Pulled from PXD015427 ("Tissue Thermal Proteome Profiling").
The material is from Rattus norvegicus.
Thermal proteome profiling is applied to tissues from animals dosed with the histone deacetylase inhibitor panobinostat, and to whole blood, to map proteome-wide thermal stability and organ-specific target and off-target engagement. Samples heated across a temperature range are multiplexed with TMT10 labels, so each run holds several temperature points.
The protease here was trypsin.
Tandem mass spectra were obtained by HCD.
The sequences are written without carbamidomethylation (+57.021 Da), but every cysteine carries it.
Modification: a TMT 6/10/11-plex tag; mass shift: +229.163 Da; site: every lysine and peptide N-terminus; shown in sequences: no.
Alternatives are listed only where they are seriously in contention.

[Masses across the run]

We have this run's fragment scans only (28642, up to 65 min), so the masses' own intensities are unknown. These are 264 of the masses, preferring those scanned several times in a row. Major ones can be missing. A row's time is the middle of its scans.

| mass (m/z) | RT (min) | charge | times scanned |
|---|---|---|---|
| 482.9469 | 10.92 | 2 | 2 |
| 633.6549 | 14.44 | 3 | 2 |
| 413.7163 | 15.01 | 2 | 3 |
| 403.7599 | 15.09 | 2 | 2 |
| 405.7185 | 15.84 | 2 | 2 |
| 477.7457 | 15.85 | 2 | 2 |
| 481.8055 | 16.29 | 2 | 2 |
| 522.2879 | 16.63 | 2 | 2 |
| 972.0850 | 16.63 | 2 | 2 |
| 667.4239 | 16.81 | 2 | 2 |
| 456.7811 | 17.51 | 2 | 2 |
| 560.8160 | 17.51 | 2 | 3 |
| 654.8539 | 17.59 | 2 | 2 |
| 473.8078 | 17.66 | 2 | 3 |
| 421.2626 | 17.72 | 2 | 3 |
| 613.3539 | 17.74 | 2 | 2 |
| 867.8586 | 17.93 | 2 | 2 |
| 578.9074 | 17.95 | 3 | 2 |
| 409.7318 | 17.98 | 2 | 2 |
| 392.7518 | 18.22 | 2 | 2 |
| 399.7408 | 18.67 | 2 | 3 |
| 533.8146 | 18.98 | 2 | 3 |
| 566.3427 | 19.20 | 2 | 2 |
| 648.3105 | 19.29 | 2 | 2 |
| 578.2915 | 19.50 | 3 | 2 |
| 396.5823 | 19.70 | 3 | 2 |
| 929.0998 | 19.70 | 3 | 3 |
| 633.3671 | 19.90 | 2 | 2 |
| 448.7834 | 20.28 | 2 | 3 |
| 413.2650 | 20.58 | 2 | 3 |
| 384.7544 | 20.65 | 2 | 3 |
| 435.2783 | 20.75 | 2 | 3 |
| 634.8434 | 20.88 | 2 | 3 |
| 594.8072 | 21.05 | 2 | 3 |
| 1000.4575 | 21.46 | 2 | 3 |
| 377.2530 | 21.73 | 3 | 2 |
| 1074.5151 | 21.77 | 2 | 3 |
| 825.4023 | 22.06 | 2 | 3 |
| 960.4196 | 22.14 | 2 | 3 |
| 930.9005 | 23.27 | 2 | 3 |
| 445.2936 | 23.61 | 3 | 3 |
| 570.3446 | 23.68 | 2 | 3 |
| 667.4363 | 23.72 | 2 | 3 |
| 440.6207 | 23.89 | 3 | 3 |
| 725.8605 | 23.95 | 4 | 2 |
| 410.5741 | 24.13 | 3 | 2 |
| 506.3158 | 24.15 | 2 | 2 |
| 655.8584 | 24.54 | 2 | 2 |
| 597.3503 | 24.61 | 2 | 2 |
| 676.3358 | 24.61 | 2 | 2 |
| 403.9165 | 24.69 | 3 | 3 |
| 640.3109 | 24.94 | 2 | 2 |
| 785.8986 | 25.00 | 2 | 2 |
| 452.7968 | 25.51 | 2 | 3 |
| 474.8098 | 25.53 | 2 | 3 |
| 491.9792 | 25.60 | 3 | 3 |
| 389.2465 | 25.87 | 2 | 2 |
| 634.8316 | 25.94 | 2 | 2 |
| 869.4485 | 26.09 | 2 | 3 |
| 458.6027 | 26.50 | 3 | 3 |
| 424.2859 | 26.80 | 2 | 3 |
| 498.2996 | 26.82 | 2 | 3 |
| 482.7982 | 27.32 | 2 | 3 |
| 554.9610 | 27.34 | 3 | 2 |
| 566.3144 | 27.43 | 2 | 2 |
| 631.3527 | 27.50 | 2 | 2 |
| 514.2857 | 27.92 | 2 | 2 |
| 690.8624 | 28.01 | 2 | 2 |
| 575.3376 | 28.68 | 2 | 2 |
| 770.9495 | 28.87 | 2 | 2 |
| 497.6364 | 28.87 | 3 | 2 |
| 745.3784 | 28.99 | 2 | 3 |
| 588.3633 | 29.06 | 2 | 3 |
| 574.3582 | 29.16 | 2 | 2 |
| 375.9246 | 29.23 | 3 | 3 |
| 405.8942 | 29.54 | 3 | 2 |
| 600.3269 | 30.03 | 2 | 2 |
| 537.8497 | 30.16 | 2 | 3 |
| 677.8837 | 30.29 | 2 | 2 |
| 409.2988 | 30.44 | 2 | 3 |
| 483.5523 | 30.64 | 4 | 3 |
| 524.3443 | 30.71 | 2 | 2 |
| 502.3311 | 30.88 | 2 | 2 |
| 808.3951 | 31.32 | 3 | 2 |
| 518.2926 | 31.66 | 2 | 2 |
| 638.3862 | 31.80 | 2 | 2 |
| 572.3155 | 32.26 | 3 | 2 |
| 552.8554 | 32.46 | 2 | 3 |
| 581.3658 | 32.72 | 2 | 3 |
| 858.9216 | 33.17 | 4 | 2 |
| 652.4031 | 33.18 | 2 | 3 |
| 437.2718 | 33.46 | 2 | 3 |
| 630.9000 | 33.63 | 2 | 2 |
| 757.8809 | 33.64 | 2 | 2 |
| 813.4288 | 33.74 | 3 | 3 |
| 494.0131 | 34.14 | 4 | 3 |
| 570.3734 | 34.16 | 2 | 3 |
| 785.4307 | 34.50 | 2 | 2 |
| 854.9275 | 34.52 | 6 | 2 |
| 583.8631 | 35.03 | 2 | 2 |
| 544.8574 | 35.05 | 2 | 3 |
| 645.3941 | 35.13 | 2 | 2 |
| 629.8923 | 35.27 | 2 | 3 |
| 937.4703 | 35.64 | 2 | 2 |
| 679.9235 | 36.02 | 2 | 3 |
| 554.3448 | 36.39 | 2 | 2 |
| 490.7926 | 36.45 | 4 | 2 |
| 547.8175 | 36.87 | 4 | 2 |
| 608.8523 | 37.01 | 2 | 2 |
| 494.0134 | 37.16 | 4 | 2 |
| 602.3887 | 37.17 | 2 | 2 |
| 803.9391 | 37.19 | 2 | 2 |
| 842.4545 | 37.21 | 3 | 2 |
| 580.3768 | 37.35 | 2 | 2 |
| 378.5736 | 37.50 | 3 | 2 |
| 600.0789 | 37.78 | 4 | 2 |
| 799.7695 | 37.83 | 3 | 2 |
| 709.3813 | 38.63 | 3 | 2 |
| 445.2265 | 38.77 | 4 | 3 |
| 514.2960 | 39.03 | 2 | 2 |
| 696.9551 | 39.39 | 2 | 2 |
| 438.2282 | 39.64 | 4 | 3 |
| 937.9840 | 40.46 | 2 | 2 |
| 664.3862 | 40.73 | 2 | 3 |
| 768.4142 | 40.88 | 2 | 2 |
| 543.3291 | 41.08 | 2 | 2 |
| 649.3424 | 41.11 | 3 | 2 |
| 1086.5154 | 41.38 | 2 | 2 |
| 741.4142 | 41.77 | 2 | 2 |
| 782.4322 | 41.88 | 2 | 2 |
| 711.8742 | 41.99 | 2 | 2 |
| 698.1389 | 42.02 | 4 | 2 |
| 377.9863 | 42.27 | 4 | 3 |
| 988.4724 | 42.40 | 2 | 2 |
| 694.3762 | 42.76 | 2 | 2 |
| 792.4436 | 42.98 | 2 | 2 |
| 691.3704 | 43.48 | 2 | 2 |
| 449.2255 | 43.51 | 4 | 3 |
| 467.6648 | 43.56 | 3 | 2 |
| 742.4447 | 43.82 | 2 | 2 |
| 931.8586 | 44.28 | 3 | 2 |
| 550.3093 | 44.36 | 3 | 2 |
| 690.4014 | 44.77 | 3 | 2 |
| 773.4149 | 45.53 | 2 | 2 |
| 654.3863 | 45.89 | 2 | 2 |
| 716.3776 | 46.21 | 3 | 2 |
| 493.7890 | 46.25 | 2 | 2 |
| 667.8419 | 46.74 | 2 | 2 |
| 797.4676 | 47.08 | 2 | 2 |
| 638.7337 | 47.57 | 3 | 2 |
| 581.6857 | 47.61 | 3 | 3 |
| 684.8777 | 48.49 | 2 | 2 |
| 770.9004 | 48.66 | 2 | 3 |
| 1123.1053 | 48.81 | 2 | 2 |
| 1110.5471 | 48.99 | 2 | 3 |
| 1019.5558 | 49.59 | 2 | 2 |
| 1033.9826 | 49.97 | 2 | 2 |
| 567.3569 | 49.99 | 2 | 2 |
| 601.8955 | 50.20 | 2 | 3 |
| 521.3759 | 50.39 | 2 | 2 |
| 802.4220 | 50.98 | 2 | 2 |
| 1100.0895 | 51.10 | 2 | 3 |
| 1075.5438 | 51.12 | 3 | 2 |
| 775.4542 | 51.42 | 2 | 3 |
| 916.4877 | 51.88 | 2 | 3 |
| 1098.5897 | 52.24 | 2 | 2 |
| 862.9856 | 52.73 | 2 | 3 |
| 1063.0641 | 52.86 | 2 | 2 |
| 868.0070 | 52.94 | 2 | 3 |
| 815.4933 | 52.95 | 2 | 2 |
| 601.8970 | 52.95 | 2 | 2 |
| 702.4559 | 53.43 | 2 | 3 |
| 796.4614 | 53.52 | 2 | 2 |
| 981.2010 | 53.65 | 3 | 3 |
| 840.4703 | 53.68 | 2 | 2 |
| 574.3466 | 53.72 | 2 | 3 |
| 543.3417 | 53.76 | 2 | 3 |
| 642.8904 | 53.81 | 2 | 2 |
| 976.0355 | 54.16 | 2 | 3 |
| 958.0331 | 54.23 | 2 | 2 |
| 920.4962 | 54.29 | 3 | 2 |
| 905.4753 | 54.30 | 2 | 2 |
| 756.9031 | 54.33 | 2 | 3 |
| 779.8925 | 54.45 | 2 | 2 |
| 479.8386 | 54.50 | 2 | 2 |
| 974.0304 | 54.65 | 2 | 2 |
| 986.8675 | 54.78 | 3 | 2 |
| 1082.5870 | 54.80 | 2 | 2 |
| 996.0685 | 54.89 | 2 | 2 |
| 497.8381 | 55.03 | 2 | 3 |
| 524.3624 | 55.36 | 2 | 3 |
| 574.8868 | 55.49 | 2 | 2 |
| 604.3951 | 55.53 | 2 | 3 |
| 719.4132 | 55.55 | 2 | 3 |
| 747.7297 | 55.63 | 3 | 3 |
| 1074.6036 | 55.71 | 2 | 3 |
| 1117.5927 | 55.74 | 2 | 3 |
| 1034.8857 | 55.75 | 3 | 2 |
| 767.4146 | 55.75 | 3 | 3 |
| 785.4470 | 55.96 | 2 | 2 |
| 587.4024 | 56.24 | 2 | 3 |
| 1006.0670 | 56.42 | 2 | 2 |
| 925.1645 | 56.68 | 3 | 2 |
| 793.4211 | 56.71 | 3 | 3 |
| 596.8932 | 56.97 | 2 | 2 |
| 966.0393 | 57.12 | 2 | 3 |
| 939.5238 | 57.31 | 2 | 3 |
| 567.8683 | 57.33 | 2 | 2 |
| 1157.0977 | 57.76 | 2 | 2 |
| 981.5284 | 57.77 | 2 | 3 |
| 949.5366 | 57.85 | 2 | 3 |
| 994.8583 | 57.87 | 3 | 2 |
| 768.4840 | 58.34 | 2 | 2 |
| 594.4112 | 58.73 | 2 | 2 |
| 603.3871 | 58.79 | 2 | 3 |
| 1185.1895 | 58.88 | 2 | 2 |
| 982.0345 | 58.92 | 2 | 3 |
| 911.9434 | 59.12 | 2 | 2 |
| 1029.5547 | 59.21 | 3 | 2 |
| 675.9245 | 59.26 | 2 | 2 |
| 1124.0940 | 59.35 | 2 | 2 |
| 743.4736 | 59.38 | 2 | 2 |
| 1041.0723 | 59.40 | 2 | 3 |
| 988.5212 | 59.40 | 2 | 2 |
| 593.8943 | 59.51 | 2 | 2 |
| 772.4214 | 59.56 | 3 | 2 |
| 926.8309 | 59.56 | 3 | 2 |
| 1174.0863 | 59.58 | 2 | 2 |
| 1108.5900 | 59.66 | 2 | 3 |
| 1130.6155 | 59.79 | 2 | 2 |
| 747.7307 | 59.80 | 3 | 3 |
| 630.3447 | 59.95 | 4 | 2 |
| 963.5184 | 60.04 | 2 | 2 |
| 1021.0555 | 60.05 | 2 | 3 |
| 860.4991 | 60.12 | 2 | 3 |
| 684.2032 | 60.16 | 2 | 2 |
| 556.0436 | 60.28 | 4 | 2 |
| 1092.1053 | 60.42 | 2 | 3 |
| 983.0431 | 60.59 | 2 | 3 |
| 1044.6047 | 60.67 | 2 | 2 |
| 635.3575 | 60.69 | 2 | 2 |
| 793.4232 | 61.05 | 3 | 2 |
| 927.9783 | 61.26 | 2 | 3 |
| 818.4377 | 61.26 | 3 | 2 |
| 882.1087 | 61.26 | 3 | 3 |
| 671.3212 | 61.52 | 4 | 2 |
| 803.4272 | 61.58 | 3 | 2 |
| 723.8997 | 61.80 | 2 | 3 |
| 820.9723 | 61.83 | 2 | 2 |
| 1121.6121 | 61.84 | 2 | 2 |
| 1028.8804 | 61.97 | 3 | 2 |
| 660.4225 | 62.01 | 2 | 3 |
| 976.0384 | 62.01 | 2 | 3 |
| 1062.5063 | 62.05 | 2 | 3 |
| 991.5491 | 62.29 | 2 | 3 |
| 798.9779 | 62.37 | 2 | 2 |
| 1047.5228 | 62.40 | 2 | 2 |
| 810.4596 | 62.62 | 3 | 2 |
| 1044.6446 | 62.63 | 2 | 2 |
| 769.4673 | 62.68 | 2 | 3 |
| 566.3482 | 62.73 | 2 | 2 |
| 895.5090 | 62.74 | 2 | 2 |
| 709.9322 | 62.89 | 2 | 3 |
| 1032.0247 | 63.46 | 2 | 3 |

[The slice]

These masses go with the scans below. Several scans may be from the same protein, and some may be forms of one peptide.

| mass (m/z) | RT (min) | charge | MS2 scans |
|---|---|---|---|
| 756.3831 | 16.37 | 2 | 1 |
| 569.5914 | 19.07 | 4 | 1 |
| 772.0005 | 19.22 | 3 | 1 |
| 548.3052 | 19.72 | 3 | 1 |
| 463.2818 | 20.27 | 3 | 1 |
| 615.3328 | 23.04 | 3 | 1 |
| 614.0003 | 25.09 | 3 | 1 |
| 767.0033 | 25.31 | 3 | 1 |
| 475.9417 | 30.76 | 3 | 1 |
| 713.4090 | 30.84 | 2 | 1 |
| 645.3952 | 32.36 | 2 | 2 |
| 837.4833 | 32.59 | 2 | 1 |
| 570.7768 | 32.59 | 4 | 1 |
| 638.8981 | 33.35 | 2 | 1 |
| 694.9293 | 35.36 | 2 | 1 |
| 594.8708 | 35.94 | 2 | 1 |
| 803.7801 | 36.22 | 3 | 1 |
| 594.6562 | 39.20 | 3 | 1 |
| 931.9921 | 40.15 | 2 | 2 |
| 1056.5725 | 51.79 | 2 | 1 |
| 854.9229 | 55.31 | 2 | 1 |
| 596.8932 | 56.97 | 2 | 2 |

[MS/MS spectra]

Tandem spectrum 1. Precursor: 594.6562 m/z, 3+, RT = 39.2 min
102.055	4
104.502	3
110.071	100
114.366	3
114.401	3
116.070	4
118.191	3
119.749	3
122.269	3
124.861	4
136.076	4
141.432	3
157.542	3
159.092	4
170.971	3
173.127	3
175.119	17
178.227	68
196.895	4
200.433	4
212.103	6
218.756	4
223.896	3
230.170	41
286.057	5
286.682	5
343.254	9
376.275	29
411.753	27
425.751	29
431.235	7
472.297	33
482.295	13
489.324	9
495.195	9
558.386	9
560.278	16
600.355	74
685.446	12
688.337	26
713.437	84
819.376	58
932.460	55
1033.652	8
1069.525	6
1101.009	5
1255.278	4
Candidate peptides:
#1 LEQLHIMQEQQR [0.99]
Assignments:
175.119 y1
431.235 y3
560.278 y4
688.337 y5
819.376 y6
932.460 y7
1069.525 y8
343.254 b1
472.297 b2
600.355 b3
713.437 b4
425.751 b5++
482.295 b6++
685.446 a4
102.055 immonium E
110.071 immonium H
230.170 tag ion

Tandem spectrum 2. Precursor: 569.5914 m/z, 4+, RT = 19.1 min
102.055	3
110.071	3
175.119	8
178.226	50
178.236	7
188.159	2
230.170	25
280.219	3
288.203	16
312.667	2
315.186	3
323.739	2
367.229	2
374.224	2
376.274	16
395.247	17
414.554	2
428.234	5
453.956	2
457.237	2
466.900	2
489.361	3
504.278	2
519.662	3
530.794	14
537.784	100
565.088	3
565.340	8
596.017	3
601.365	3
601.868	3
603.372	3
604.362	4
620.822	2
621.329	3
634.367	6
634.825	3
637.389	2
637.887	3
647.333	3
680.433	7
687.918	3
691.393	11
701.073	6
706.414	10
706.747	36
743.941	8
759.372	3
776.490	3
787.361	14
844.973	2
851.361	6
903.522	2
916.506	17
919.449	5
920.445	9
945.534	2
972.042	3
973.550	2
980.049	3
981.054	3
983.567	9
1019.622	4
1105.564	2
Candidate peptides:
#1 KSDGGVKPQSNNK [0.99]
Assignments:
376.274 y1
604.362 y3
691.393 y4
916.506 y6
637.389 y7++
743.941 y10++
844.973 y12++
395.247 b3++
903.522 b5
680.433 b7++
453.956 b7+++
596.017 b11+++
565.088 precursor-H2O++++
565.340 precursor-NH3++++
230.170 tag ion
637.887 y7++ 13C

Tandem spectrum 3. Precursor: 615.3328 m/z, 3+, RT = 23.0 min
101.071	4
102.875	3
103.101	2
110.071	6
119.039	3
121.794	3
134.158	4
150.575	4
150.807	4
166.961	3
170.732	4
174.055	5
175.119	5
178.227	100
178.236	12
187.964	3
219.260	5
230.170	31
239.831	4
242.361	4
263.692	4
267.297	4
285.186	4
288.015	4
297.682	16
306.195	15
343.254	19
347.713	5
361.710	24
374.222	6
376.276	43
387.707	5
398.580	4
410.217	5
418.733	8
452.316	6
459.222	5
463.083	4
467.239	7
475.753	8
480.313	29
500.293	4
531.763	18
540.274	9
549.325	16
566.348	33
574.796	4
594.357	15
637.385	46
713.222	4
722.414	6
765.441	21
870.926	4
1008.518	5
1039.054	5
Candidate peptides:
#1 IHNQNNEQAW[Trp->Kynurenin]K [0.90]
Assignments:
376.276 y1
566.348 y2
637.385 y3
765.441 y4
343.254 b1
480.313 b2
594.357 b3
297.682 b3++
722.414 b4
361.710 b4++
418.733 b5++
475.753 b6++
540.274 b7++
549.325 y2-NH3
410.217 b5-NH3++
467.239 b6-NH3++
531.763 b7-NH3++
452.316 a2
101.071 immonium Q
110.071 immonium H
230.170 tag ion

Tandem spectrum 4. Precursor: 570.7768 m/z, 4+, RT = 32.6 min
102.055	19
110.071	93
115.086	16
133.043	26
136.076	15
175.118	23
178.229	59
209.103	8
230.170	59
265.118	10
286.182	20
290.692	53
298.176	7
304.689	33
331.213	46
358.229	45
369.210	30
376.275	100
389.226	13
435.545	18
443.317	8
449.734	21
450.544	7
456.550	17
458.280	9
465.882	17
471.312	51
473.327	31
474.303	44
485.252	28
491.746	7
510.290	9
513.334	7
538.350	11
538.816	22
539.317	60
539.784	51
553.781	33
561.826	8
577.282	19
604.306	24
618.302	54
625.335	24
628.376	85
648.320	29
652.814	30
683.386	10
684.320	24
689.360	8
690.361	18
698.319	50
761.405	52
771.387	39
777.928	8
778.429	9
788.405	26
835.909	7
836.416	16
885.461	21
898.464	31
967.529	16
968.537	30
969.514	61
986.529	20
Candidate peptides:
#1 W[Dioxidation]EALHAHECPCGPSLVR [0.90]
Assignments:
175.118 y1
474.303 y4
286.182 y5++
628.376 y6
788.405 y7
885.461 y8
577.282 b2
648.320 b3
761.405 b4
898.464 b5
449.734 b5++
485.252 b6++
553.781 b7++
618.302 b8++
698.319 b9++
465.882 b9+++
771.387 y7-NH3
209.103 int HA
298.176 int PSL
102.055 immonium E
110.071 immonium H
133.043 immonium C(cam)
230.170 tag ion

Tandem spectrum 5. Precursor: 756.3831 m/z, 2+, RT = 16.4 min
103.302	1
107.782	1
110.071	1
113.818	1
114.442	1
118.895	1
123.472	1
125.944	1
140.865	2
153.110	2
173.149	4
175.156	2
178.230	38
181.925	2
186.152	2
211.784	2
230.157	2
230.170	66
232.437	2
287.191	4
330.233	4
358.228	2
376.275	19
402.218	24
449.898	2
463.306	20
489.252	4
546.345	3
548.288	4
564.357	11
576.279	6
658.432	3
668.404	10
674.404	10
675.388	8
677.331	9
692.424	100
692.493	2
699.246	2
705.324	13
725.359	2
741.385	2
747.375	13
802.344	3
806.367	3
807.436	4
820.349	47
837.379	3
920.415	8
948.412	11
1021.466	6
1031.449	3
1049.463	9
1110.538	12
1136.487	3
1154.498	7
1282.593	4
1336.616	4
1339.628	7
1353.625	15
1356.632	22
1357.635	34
Candidate peptides:
#1 GDSSEDQTSK [0.99]
Assignments:
376.275 y1
463.306 y2
564.357 y3
692.424 y4
807.436 y5
1110.538 y8
287.191 b1
402.218 b2
489.252 b3
576.279 b4
705.324 b5
820.349 b6
948.412 b7
1049.463 b8
1136.487 b9
546.345 y3-H2O
674.404 y4-H2O
675.388 y4-NH3
802.344 b6-H2O
1031.449 b8-H2O
548.288 a4
677.331 a5
920.415 a7
1021.466 a8
747.375 precursor-H2O++
230.170 tag ion

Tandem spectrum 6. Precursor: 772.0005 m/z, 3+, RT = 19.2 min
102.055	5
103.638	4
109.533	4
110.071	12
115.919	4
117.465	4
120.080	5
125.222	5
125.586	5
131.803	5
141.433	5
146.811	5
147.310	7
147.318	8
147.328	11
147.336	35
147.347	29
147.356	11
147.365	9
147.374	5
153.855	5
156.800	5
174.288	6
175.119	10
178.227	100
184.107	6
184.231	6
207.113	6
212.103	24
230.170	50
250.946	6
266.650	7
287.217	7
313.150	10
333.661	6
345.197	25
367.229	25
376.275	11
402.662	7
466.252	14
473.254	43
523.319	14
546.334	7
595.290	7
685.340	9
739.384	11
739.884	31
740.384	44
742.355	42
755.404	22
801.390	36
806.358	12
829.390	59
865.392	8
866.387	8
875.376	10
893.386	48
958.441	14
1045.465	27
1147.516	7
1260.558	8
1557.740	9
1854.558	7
Candidate peptides:
#1 DQM[Oxidation]EGSPNTSESFEHM[Oxidation]AR [0.90]
Assignments:
175.119 y1
345.197 b1
473.254 b2
806.358 b5
893.386 b6
466.252 y4-CH4SO
595.290 y5-CH4SO
829.390 y7-CH4SO
958.441 y8-CH4SO
1045.465 y9-CH4SO
1260.558 y11-CH4SO
742.355 b5-CH4SO
875.376 b6-H2O
865.392 a6
102.055 immonium E
110.071 immonium H
120.080 immonium F
230.170 tag ion

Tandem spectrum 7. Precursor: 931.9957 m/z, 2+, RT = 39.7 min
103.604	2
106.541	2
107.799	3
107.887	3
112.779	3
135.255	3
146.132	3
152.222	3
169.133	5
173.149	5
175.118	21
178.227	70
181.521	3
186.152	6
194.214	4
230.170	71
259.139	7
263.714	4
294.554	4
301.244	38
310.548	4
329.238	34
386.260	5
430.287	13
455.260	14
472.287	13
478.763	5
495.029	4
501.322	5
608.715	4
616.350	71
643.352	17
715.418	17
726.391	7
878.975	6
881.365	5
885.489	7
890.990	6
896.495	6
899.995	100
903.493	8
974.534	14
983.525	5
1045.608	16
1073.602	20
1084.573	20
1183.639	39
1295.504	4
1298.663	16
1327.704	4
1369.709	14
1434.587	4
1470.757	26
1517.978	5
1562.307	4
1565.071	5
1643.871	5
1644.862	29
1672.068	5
Candidate peptides:
#1 VTADVTSAVM[Oxidation]GNPVTR [0.99]
Assignments:
175.118 y1
472.287 y4
643.352 y6
329.238 b1
430.287 b2
501.322 b3
616.350 b4
715.418 b5
903.493 b7
974.534 b8
1073.602 b9
259.139 y2-NH3
455.260 y4-NH3
726.391 y7-CH4SO
896.495 y9-CH4SO
983.525 y10-CH4SO
1084.573 y11-CH4SO
1183.639 y12-CH4SO
1298.663 y13-CH4SO
1369.709 y14-CH4SO
1470.757 y15-CH4SO
885.489 b7-H2O
1327.704 b12-CH4SO
301.244 a1
1045.608 a9
899.995 precursor-CH4SO++
230.170 tag ion

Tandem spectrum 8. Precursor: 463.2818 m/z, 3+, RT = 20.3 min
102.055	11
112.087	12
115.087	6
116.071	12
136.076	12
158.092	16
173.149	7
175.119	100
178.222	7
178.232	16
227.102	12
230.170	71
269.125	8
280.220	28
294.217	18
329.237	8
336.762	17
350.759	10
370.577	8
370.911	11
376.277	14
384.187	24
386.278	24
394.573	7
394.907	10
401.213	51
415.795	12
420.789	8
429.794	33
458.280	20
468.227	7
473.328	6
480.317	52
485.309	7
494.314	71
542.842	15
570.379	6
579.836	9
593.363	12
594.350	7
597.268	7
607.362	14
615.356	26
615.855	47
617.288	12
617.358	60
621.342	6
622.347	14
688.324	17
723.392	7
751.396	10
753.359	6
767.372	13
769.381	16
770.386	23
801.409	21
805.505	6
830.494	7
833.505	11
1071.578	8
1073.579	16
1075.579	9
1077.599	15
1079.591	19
Candidate peptides:
#1 KLASEPER [0.99]
Assignments:
175.119 y1
401.213 y3
617.288 y5
688.324 y6
801.409 y7
294.217 b1++
350.759 b2++
386.278 b3++
429.794 b4++
494.314 b5++
542.842 b6++
607.362 b7++
158.092 y1-NH3
384.187 y3-NH3
420.789 b4-H2O++
485.309 b5-H2O++
102.055 immonium E
112.087 immonium R-NH3
230.170 tag ion

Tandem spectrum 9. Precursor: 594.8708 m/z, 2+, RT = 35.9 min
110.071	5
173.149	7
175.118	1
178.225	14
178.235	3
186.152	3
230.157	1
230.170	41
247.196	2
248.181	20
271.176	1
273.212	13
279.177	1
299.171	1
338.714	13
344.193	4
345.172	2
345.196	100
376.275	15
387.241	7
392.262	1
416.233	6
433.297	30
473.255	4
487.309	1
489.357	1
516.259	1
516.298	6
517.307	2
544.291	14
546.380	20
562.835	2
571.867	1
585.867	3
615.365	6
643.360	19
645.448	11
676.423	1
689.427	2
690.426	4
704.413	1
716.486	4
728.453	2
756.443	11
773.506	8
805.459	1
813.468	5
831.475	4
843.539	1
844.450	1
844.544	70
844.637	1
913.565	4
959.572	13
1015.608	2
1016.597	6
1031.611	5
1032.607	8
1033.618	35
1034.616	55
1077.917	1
Candidate peptides:
#1 N[Deamidated]AGAVIGK [0.99]
Assignments:
376.275 y1
433.297 y2
546.380 y3
645.448 y4
716.486 y5
773.506 y6
844.544 y7
345.196 b1
416.233 b2
473.255 b3
544.291 b4
643.360 b5
756.443 b6
813.468 b7
516.298 a4
615.365 a5
728.453 a6
585.867 precursor-H2O++
299.171 int AGAV
230.170 tag ion

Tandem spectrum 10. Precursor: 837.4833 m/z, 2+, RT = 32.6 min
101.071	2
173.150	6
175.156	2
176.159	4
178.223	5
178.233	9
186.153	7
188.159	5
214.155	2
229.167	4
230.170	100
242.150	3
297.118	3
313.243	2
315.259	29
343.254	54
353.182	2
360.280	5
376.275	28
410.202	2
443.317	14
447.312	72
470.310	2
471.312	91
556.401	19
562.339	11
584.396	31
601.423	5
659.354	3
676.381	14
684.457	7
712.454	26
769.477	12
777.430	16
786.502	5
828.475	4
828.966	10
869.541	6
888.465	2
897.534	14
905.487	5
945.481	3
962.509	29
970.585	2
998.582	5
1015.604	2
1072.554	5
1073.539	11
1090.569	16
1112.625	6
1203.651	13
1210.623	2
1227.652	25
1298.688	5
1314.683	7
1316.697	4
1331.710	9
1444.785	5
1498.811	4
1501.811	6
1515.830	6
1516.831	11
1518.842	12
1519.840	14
Candidate peptides:
#1 LQIQGQTNDAK [0.99]
Assignments:
376.275 y1
447.312 y2
562.339 y3
676.381 y4
777.430 y5
905.487 y6
962.509 y7
1090.569 y8
1203.651 y9
1331.710 y10
343.254 b1
471.312 b2
584.396 b3
712.454 b4
769.477 b5
897.534 b6
998.582 b7
1112.625 b8
1227.652 b9
1298.688 b10
659.354 y4-NH3
888.465 y6-NH3
945.481 y7-NH3
1072.554 y8-H2O
1073.539 y8-NH3
1314.683 y10-NH3
1210.623 b9-NH3
315.259 a1
443.317 a2
556.401 a3
684.457 a4
869.541 a6
970.585 a7
828.475 precursor-H2O++
828.966 precursor-NH3++
214.155 int QI-CO
242.150 int QI
101.071 immonium Q
230.170 tag ion

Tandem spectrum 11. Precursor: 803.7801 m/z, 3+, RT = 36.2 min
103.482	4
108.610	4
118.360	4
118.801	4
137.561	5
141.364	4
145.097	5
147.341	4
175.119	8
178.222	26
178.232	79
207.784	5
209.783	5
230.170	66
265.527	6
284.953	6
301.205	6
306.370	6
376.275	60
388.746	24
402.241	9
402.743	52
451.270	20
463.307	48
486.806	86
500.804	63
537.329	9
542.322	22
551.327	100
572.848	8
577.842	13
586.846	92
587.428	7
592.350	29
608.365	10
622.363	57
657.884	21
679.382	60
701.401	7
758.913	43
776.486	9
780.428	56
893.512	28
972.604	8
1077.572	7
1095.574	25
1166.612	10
Candidate peptides:
#1 KGCPVTAAASDLTSESK [0.99]
Assignments:
376.275 y1
463.307 y2
592.350 y3
679.382 y4
780.428 y5
893.512 y6
1095.574 y8
1166.612 y9
587.428 b1
402.743 b3++
451.270 b4++
500.804 b5++
551.327 b6++
586.846 b7++
622.363 b8++
657.884 b9++
701.401 b10++
758.913 b11++
1077.572 y8-H2O
542.322 b6-H2O++
577.842 b7-H2O++
776.486 a3
230.170 tag ion

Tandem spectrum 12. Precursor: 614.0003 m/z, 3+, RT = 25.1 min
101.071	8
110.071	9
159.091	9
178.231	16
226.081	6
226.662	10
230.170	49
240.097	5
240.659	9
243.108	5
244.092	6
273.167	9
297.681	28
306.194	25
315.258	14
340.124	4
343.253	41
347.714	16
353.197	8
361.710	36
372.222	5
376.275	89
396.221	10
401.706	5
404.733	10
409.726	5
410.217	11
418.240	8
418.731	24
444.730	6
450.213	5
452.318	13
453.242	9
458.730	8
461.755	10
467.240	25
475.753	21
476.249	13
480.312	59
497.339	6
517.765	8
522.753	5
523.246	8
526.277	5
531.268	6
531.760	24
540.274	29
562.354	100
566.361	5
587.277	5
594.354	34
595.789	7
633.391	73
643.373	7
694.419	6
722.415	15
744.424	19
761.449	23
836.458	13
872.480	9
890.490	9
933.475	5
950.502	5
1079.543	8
Against scan 3, the neutral mass is about 4.00 Da lighter. The peaks in common include scan 3's b3, b3++, b4, b4++, b5++, b6++, b7++ and y1. Moved by the same mass: that scan's y2 to 562.354, y3 to 633.391, y4 to 761.449.
Candidate peptides:
#1 IHNQNNEQAWK [0.99]
Assignments:
376.275 y1
562.354 y2
633.391 y3
761.449 y4
890.490 y5
343.253 b1
480.312 b2
240.659 b2++
594.354 b3
297.681 b3++
722.415 b4
361.710 b4++
836.458 b5
418.731 b5++
950.502 b6
475.753 b6++
1079.543 b7
540.274 b7++
273.167 y2-NH3++
744.424 y4-NH3
872.480 y5-H2O
353.197 b4-NH3++
409.726 b5-H2O++
410.217 b5-NH3++
933.475 b6-NH3
467.240 b6-NH3++
531.268 b7-H2O++
531.760 b7-NH3++
595.789 b8-NH3++
315.258 a1
452.318 a2
566.361 a3
694.419 a4
226.081 int NE-H2O
243.108 int NQ
244.092 int NE
101.071 immonium Q
110.071 immonium H
159.091 immonium W
230.170 tag ion

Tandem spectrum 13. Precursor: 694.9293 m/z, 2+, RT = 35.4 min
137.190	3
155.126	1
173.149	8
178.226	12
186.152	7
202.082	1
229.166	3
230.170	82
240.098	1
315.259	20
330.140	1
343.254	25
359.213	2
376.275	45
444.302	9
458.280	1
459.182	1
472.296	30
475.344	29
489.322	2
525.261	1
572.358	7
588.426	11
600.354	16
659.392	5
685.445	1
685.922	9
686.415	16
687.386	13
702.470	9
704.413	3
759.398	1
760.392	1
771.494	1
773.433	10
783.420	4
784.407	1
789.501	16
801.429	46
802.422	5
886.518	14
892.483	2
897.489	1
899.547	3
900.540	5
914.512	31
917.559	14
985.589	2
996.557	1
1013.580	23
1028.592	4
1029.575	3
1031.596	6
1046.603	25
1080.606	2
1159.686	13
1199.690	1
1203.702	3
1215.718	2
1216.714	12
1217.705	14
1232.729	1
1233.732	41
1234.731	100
Candidate peptides:
#1 LEQSNIVK [0.99]
Assignments:
376.275 y1
475.344 y2
588.426 y3
702.470 y4
789.501 y5
917.559 y6
1046.603 y7
343.254 b1
472.296 b2
600.354 b3
687.386 b4
801.429 b5
914.512 b6
1013.580 b7
685.445 y4-NH3
771.494 y5-H2O
899.547 y6-H2O
900.540 y6-NH3
1028.592 y7-H2O
1029.575 y7-NH3
783.420 b5-H2O
784.407 b5-NH3
897.489 b6-NH3
996.557 b7-NH3
315.259 a1
444.302 a2
572.358 a3
659.392 a4
773.433 a5
886.518 a6
985.589 a7
685.922 precursor-H2O++
686.415 precursor-NH3++
202.082 int SN
330.140 int QSN
459.182 int EQSN
230.170 tag ion

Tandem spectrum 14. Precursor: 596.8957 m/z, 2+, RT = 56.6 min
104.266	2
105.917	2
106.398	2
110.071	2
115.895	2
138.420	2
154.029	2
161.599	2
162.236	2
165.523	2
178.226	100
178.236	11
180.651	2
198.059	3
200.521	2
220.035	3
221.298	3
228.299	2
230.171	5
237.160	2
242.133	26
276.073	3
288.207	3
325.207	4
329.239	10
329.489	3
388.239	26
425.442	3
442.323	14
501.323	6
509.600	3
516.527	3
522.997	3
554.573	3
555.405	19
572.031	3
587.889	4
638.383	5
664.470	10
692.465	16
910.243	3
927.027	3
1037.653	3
Candidate peptides:
#1 VLHLRGLR [0.30]
#2 none of these [0.70]
Assignments:
288.207 y2
501.323 y4
329.239 b1
442.323 b2
692.465 b4
664.470 a4
587.889 precursor-H2O++
110.071 immonium H
230.171 tag ion

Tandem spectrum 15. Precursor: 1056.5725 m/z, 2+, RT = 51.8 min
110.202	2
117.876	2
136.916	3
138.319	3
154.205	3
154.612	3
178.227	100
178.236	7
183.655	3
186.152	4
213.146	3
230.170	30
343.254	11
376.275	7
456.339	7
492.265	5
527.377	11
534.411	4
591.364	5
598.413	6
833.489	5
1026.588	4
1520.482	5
Candidate peptides:
#1 LIAAYCSVGDIEGASK [0.90]
Assignments:
376.275 y1
591.364 y4
833.489 y6
343.254 b1
456.339 b2
527.377 b3
598.413 b4
230.170 tag ion

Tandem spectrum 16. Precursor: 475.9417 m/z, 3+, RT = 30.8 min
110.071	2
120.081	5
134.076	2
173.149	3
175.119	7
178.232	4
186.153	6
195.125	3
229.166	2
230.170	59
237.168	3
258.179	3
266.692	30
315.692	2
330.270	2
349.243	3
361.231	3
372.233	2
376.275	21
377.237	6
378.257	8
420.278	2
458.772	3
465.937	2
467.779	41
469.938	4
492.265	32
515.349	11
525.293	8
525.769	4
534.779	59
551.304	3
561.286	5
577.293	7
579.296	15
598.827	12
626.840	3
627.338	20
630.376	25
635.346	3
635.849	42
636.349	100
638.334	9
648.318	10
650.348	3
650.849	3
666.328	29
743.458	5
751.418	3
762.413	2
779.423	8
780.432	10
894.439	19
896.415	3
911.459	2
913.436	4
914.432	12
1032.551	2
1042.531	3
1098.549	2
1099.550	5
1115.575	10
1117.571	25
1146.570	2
Candidate peptides:
#1 FDSSLDRK [0.99]
Assignments:
376.275 y1
266.692 y2++
467.779 y6++
525.293 y7++
377.237 b1
492.265 b2
579.296 b3
666.328 b4
894.439 b6
525.769 b7++
515.349 y2-NH3
258.179 y2-NH3++
630.376 y3-NH3
315.692 y3-NH3++
743.458 y4-NH3
372.233 y4-NH3++
458.772 y6-H2O++
561.286 b3-H2O
648.318 b4-H2O
349.243 a1
551.304 a3
638.334 a4
469.938 precursor-H2O+++
120.081 immonium F
230.170 tag ion

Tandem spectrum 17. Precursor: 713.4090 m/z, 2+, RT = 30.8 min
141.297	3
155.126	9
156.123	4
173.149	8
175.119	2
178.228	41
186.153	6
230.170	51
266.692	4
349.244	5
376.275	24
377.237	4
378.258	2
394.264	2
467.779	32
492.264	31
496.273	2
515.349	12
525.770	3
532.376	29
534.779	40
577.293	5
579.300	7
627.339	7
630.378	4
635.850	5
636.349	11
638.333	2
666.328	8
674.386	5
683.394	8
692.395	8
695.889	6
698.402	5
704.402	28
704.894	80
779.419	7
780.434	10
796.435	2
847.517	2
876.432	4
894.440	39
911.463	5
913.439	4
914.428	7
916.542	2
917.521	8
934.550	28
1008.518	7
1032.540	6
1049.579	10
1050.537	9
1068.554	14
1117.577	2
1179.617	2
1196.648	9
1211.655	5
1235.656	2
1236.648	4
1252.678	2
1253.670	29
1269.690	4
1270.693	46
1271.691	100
The same neutral mass as scan 16, in a different charge state and at about the same time. Recurring here: that scan's b1, b2, b3, b4, b6, b7++, y1 and y6++.
Candidate peptides:
#1 FDSSLDRK [0.99]
Assignments:
376.275 y1
532.376 y2
847.517 y5
934.550 y6
467.779 y6++
1049.579 y7
377.237 b1
492.264 b2
579.300 b3
666.328 b4
779.419 b5
894.440 b6
1050.537 b7
525.770 b7++
515.349 y2-NH3
630.378 y3-NH3
916.542 y6-H2O
917.521 y6-NH3
876.432 b6-H2O
349.244 a1
638.333 a4
704.402 precursor-H2O++
704.894 precursor-NH3++
230.170 tag ion

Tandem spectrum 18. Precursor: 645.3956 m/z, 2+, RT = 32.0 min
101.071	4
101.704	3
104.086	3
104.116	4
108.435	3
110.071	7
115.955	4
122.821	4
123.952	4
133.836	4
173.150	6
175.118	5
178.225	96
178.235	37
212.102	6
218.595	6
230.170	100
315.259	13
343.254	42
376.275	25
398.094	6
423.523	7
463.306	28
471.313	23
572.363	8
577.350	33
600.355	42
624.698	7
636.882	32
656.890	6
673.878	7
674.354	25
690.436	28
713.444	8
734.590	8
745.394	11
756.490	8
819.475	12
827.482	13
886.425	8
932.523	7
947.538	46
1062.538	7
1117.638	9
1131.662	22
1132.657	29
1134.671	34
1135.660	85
Candidate peptides:
#1 IQEINSK [0.99]
Assignments:
376.275 y1
463.306 y2
577.350 y3
690.436 y4
819.475 y5
947.538 y6
343.254 b1
471.313 b2
600.355 b3
713.444 b4
827.482 b5
315.259 a1
572.363 a3
636.882 precursor-NH3++
101.071 immonium Q
230.170 tag ion

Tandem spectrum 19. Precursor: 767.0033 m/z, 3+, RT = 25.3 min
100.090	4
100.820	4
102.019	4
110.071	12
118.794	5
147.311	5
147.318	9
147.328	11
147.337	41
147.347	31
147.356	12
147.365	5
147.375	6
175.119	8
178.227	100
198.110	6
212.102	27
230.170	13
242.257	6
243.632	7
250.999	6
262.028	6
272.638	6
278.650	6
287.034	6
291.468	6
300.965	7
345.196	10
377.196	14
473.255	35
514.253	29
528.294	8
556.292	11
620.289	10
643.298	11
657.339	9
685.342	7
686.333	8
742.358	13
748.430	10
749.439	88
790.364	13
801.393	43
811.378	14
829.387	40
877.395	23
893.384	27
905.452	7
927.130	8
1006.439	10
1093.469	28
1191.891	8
Candidate peptides:
#1 DQM[Oxidation]EGSPNTSESFEHMAR at M+1 [0.98]
Assignments:
175.119 y1
377.196 y3
514.253 y4
643.298 y5
790.364 y6
877.395 y7
1006.439 y8
1093.469 y9
345.196 b1
473.255 b2
620.289 b3
893.384 b6
556.292 b3-CH4SO
742.358 b5-CH4SO
829.387 b6-CH4SO
110.071 immonium H
230.170 tag ion

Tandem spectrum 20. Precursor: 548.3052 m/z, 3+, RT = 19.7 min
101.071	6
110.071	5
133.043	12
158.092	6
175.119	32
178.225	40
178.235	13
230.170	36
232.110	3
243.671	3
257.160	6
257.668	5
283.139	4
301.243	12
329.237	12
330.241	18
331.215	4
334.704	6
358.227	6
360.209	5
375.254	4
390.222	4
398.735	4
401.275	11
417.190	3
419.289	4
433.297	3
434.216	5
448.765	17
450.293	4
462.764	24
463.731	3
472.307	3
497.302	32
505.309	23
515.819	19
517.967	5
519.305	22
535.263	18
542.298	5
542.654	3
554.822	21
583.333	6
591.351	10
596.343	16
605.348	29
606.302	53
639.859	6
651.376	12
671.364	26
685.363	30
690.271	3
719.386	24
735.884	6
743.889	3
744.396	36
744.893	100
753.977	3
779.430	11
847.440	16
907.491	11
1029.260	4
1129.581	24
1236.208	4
Candidate peptides:
#1 QRPGQQIATCVR [0.99]
Assignments:
175.119 y1
434.216 y3
535.263 y4
606.302 y5
719.386 y6
847.440 y7
1129.581 y10
358.227 b1
257.668 b2++
334.704 b4++
398.735 b5++
462.764 b6++
519.305 b7++
554.822 b8++
605.348 b9++
685.363 b10++
158.092 y1-NH3
257.160 y2-NH3
417.190 y3-NH3
497.302 b2-NH3
651.376 b4-NH3
779.430 b5-NH3
390.222 b5-NH3++
907.491 b6-NH3
596.343 b9-H2O++
542.298 precursor-H2O+++
283.139 int PGQ
101.071 immonium Q
133.043 immonium C(cam)
230.170 tag ion

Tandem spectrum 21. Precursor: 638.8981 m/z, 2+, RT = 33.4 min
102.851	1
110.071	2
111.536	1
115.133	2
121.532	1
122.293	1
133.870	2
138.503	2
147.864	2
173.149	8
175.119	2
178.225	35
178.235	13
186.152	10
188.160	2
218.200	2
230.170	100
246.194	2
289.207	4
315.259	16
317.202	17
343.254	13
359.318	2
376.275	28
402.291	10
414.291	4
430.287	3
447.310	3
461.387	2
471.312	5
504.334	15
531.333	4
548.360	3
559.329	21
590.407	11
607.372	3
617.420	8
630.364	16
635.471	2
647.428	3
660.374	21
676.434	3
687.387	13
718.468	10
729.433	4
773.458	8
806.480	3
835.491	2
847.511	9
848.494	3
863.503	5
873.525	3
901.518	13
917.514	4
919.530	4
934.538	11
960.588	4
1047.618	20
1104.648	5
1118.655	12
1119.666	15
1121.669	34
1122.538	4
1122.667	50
Candidate peptides:
#1 SIETIQK [0.99]
Assignments:
376.275 y1
504.334 y2
617.420 y3
718.468 y4
847.511 y5
960.588 y6
317.202 b1
430.287 b2
559.329 b3
660.374 b4
773.458 b5
901.518 b6
289.207 a1
402.291 a2
531.333 a3
873.525 a6
230.170 tag ion

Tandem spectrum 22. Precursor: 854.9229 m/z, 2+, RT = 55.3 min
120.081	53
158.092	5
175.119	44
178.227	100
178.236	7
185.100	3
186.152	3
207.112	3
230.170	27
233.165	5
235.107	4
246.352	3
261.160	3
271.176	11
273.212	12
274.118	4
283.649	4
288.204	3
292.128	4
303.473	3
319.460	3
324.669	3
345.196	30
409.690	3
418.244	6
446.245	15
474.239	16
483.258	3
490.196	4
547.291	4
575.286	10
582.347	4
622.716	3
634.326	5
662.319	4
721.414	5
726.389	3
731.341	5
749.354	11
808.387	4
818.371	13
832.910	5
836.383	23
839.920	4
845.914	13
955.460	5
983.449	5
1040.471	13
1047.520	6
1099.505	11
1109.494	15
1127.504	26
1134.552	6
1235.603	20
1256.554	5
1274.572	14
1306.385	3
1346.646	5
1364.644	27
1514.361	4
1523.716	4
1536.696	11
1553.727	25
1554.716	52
Candidate peptides:
#1 DETSSSFGSFFLR [0.99]
Assignments:
175.119 y1
288.204 y2
726.389 y6
1047.520 y9
1134.552 y10
1235.603 y11
1364.644 y12
345.196 b1
474.239 b2
575.286 b3
662.319 b4
749.354 b5
836.383 b6
983.449 b7
1040.471 b8
1127.504 b9
1274.572 b10
158.092 y1-NH3
271.176 y2-NH3
418.244 y3-NH3
1346.646 y12-H2O
731.341 b5-H2O
818.371 b6-H2O
1109.494 b9-H2O
1256.554 b10-H2O
446.245 a2
547.291 a3
634.326 a4
808.387 a6
955.460 a7
1099.505 a9
845.914 precursor-H2O++
207.112 int SF-CO
233.165 int FL-CO
235.107 int SF
261.160 int FL
274.118 int SFG-H2O
292.128 int SFG
120.081 immonium F
230.170 tag ion

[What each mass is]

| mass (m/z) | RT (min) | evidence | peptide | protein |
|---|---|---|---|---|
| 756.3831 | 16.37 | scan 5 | GDSSEDQTSK | Prrc2c |
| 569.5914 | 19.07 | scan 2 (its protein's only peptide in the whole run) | KSDGGVKPQSNNK | Camk2g (rests on one peptide) |
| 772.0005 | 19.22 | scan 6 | DQM[Oxidation]EGSPNTSESFEHM[Oxidation]AR | Prrc2c |
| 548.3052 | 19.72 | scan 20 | QRPGQQIATCVR | Csde1 |
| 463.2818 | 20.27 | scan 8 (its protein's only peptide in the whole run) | KLASEPER | Azgp1 (rests on one peptide) |
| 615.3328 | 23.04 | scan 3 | IHNQNNEQAW[Trp->Kynurenin]K | Hccs |
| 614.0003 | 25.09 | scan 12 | IHNQNNEQAWK | Hccs |
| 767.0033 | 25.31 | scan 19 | DQM[Oxidation]EGSPNTSESFEHMAR at M+1 | Prrc2c |
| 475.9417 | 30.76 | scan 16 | FDSSLDRK | Fkbp4 |
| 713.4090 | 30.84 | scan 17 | FDSSLDRK | Fkbp4 |
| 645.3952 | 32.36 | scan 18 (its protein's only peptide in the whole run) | IQEINSK | Lama4 (rests on one peptide) |
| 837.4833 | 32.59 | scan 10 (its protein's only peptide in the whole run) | LQIQGQTNDAK | Slc25a30 (rests on one peptide) |
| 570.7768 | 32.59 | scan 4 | W[Dioxidation]EALHAHECPCGPSLVR | Hccs |
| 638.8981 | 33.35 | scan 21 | SIETIQK | Lrpprc |
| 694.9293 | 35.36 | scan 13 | LEQSNIVK | Fkbp4 |
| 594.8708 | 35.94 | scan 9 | N[Deamidated]AGAVIGK | Hnrnpk |
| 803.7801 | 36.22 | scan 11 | KGCPVTAAASDLTSESK | Hccs |
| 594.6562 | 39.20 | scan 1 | LEQLHIMQEQQR | Scyl2 |
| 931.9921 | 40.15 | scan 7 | VTADVTSAVM[Oxidation]GNPVTR | Scyl2 |
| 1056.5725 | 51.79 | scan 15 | LIAAYCSVGDIEGASK | Lrpprc |
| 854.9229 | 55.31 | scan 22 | DETSSSFGSFFLR | Lrpprc |
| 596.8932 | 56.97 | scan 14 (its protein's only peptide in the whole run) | VLHLRGLR (only a guess) | Baz2b, if the peptide is right (rests on one peptide) |

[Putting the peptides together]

- Scans 1 and 7: 2 peptides of SCY1-like protein 2 (Scyl2, A0A0G2JVC2). These scans cover residues 15-30 and 614-625 of its 934 residues.
- Scans 3, 4, 11 and 12: 3 peptides of Holocytochrome c-type synthase (Hccs, D3ZL85). These scans cover residues 39-55, 159-169 and 174-190 of its 274 residues.
- Scans 5, 6 and 19: 2 peptides of Proline-rich coiled-coil 2C (Prrc2c, A0ABK0LXS5). These scans cover residues 346-355 and 766-783 of its 2864 residues.
- Scans 13, 16 and 17: 2 peptides of Peptidyl-prolyl cis-trans isomerase FKBP4 (Fkbp4, Q9QVC8). These scans cover residues 67-74 and 267-274 of its 458 residues.
- Scans 15, 21 and 22: 3 peptides of Leucine-rich PPR motif-containing protein, mitochondrial (Lrpprc, Q5SGE0). These scans cover residues 202-217, 365-377 and 1156-1162 of its 1392 residues.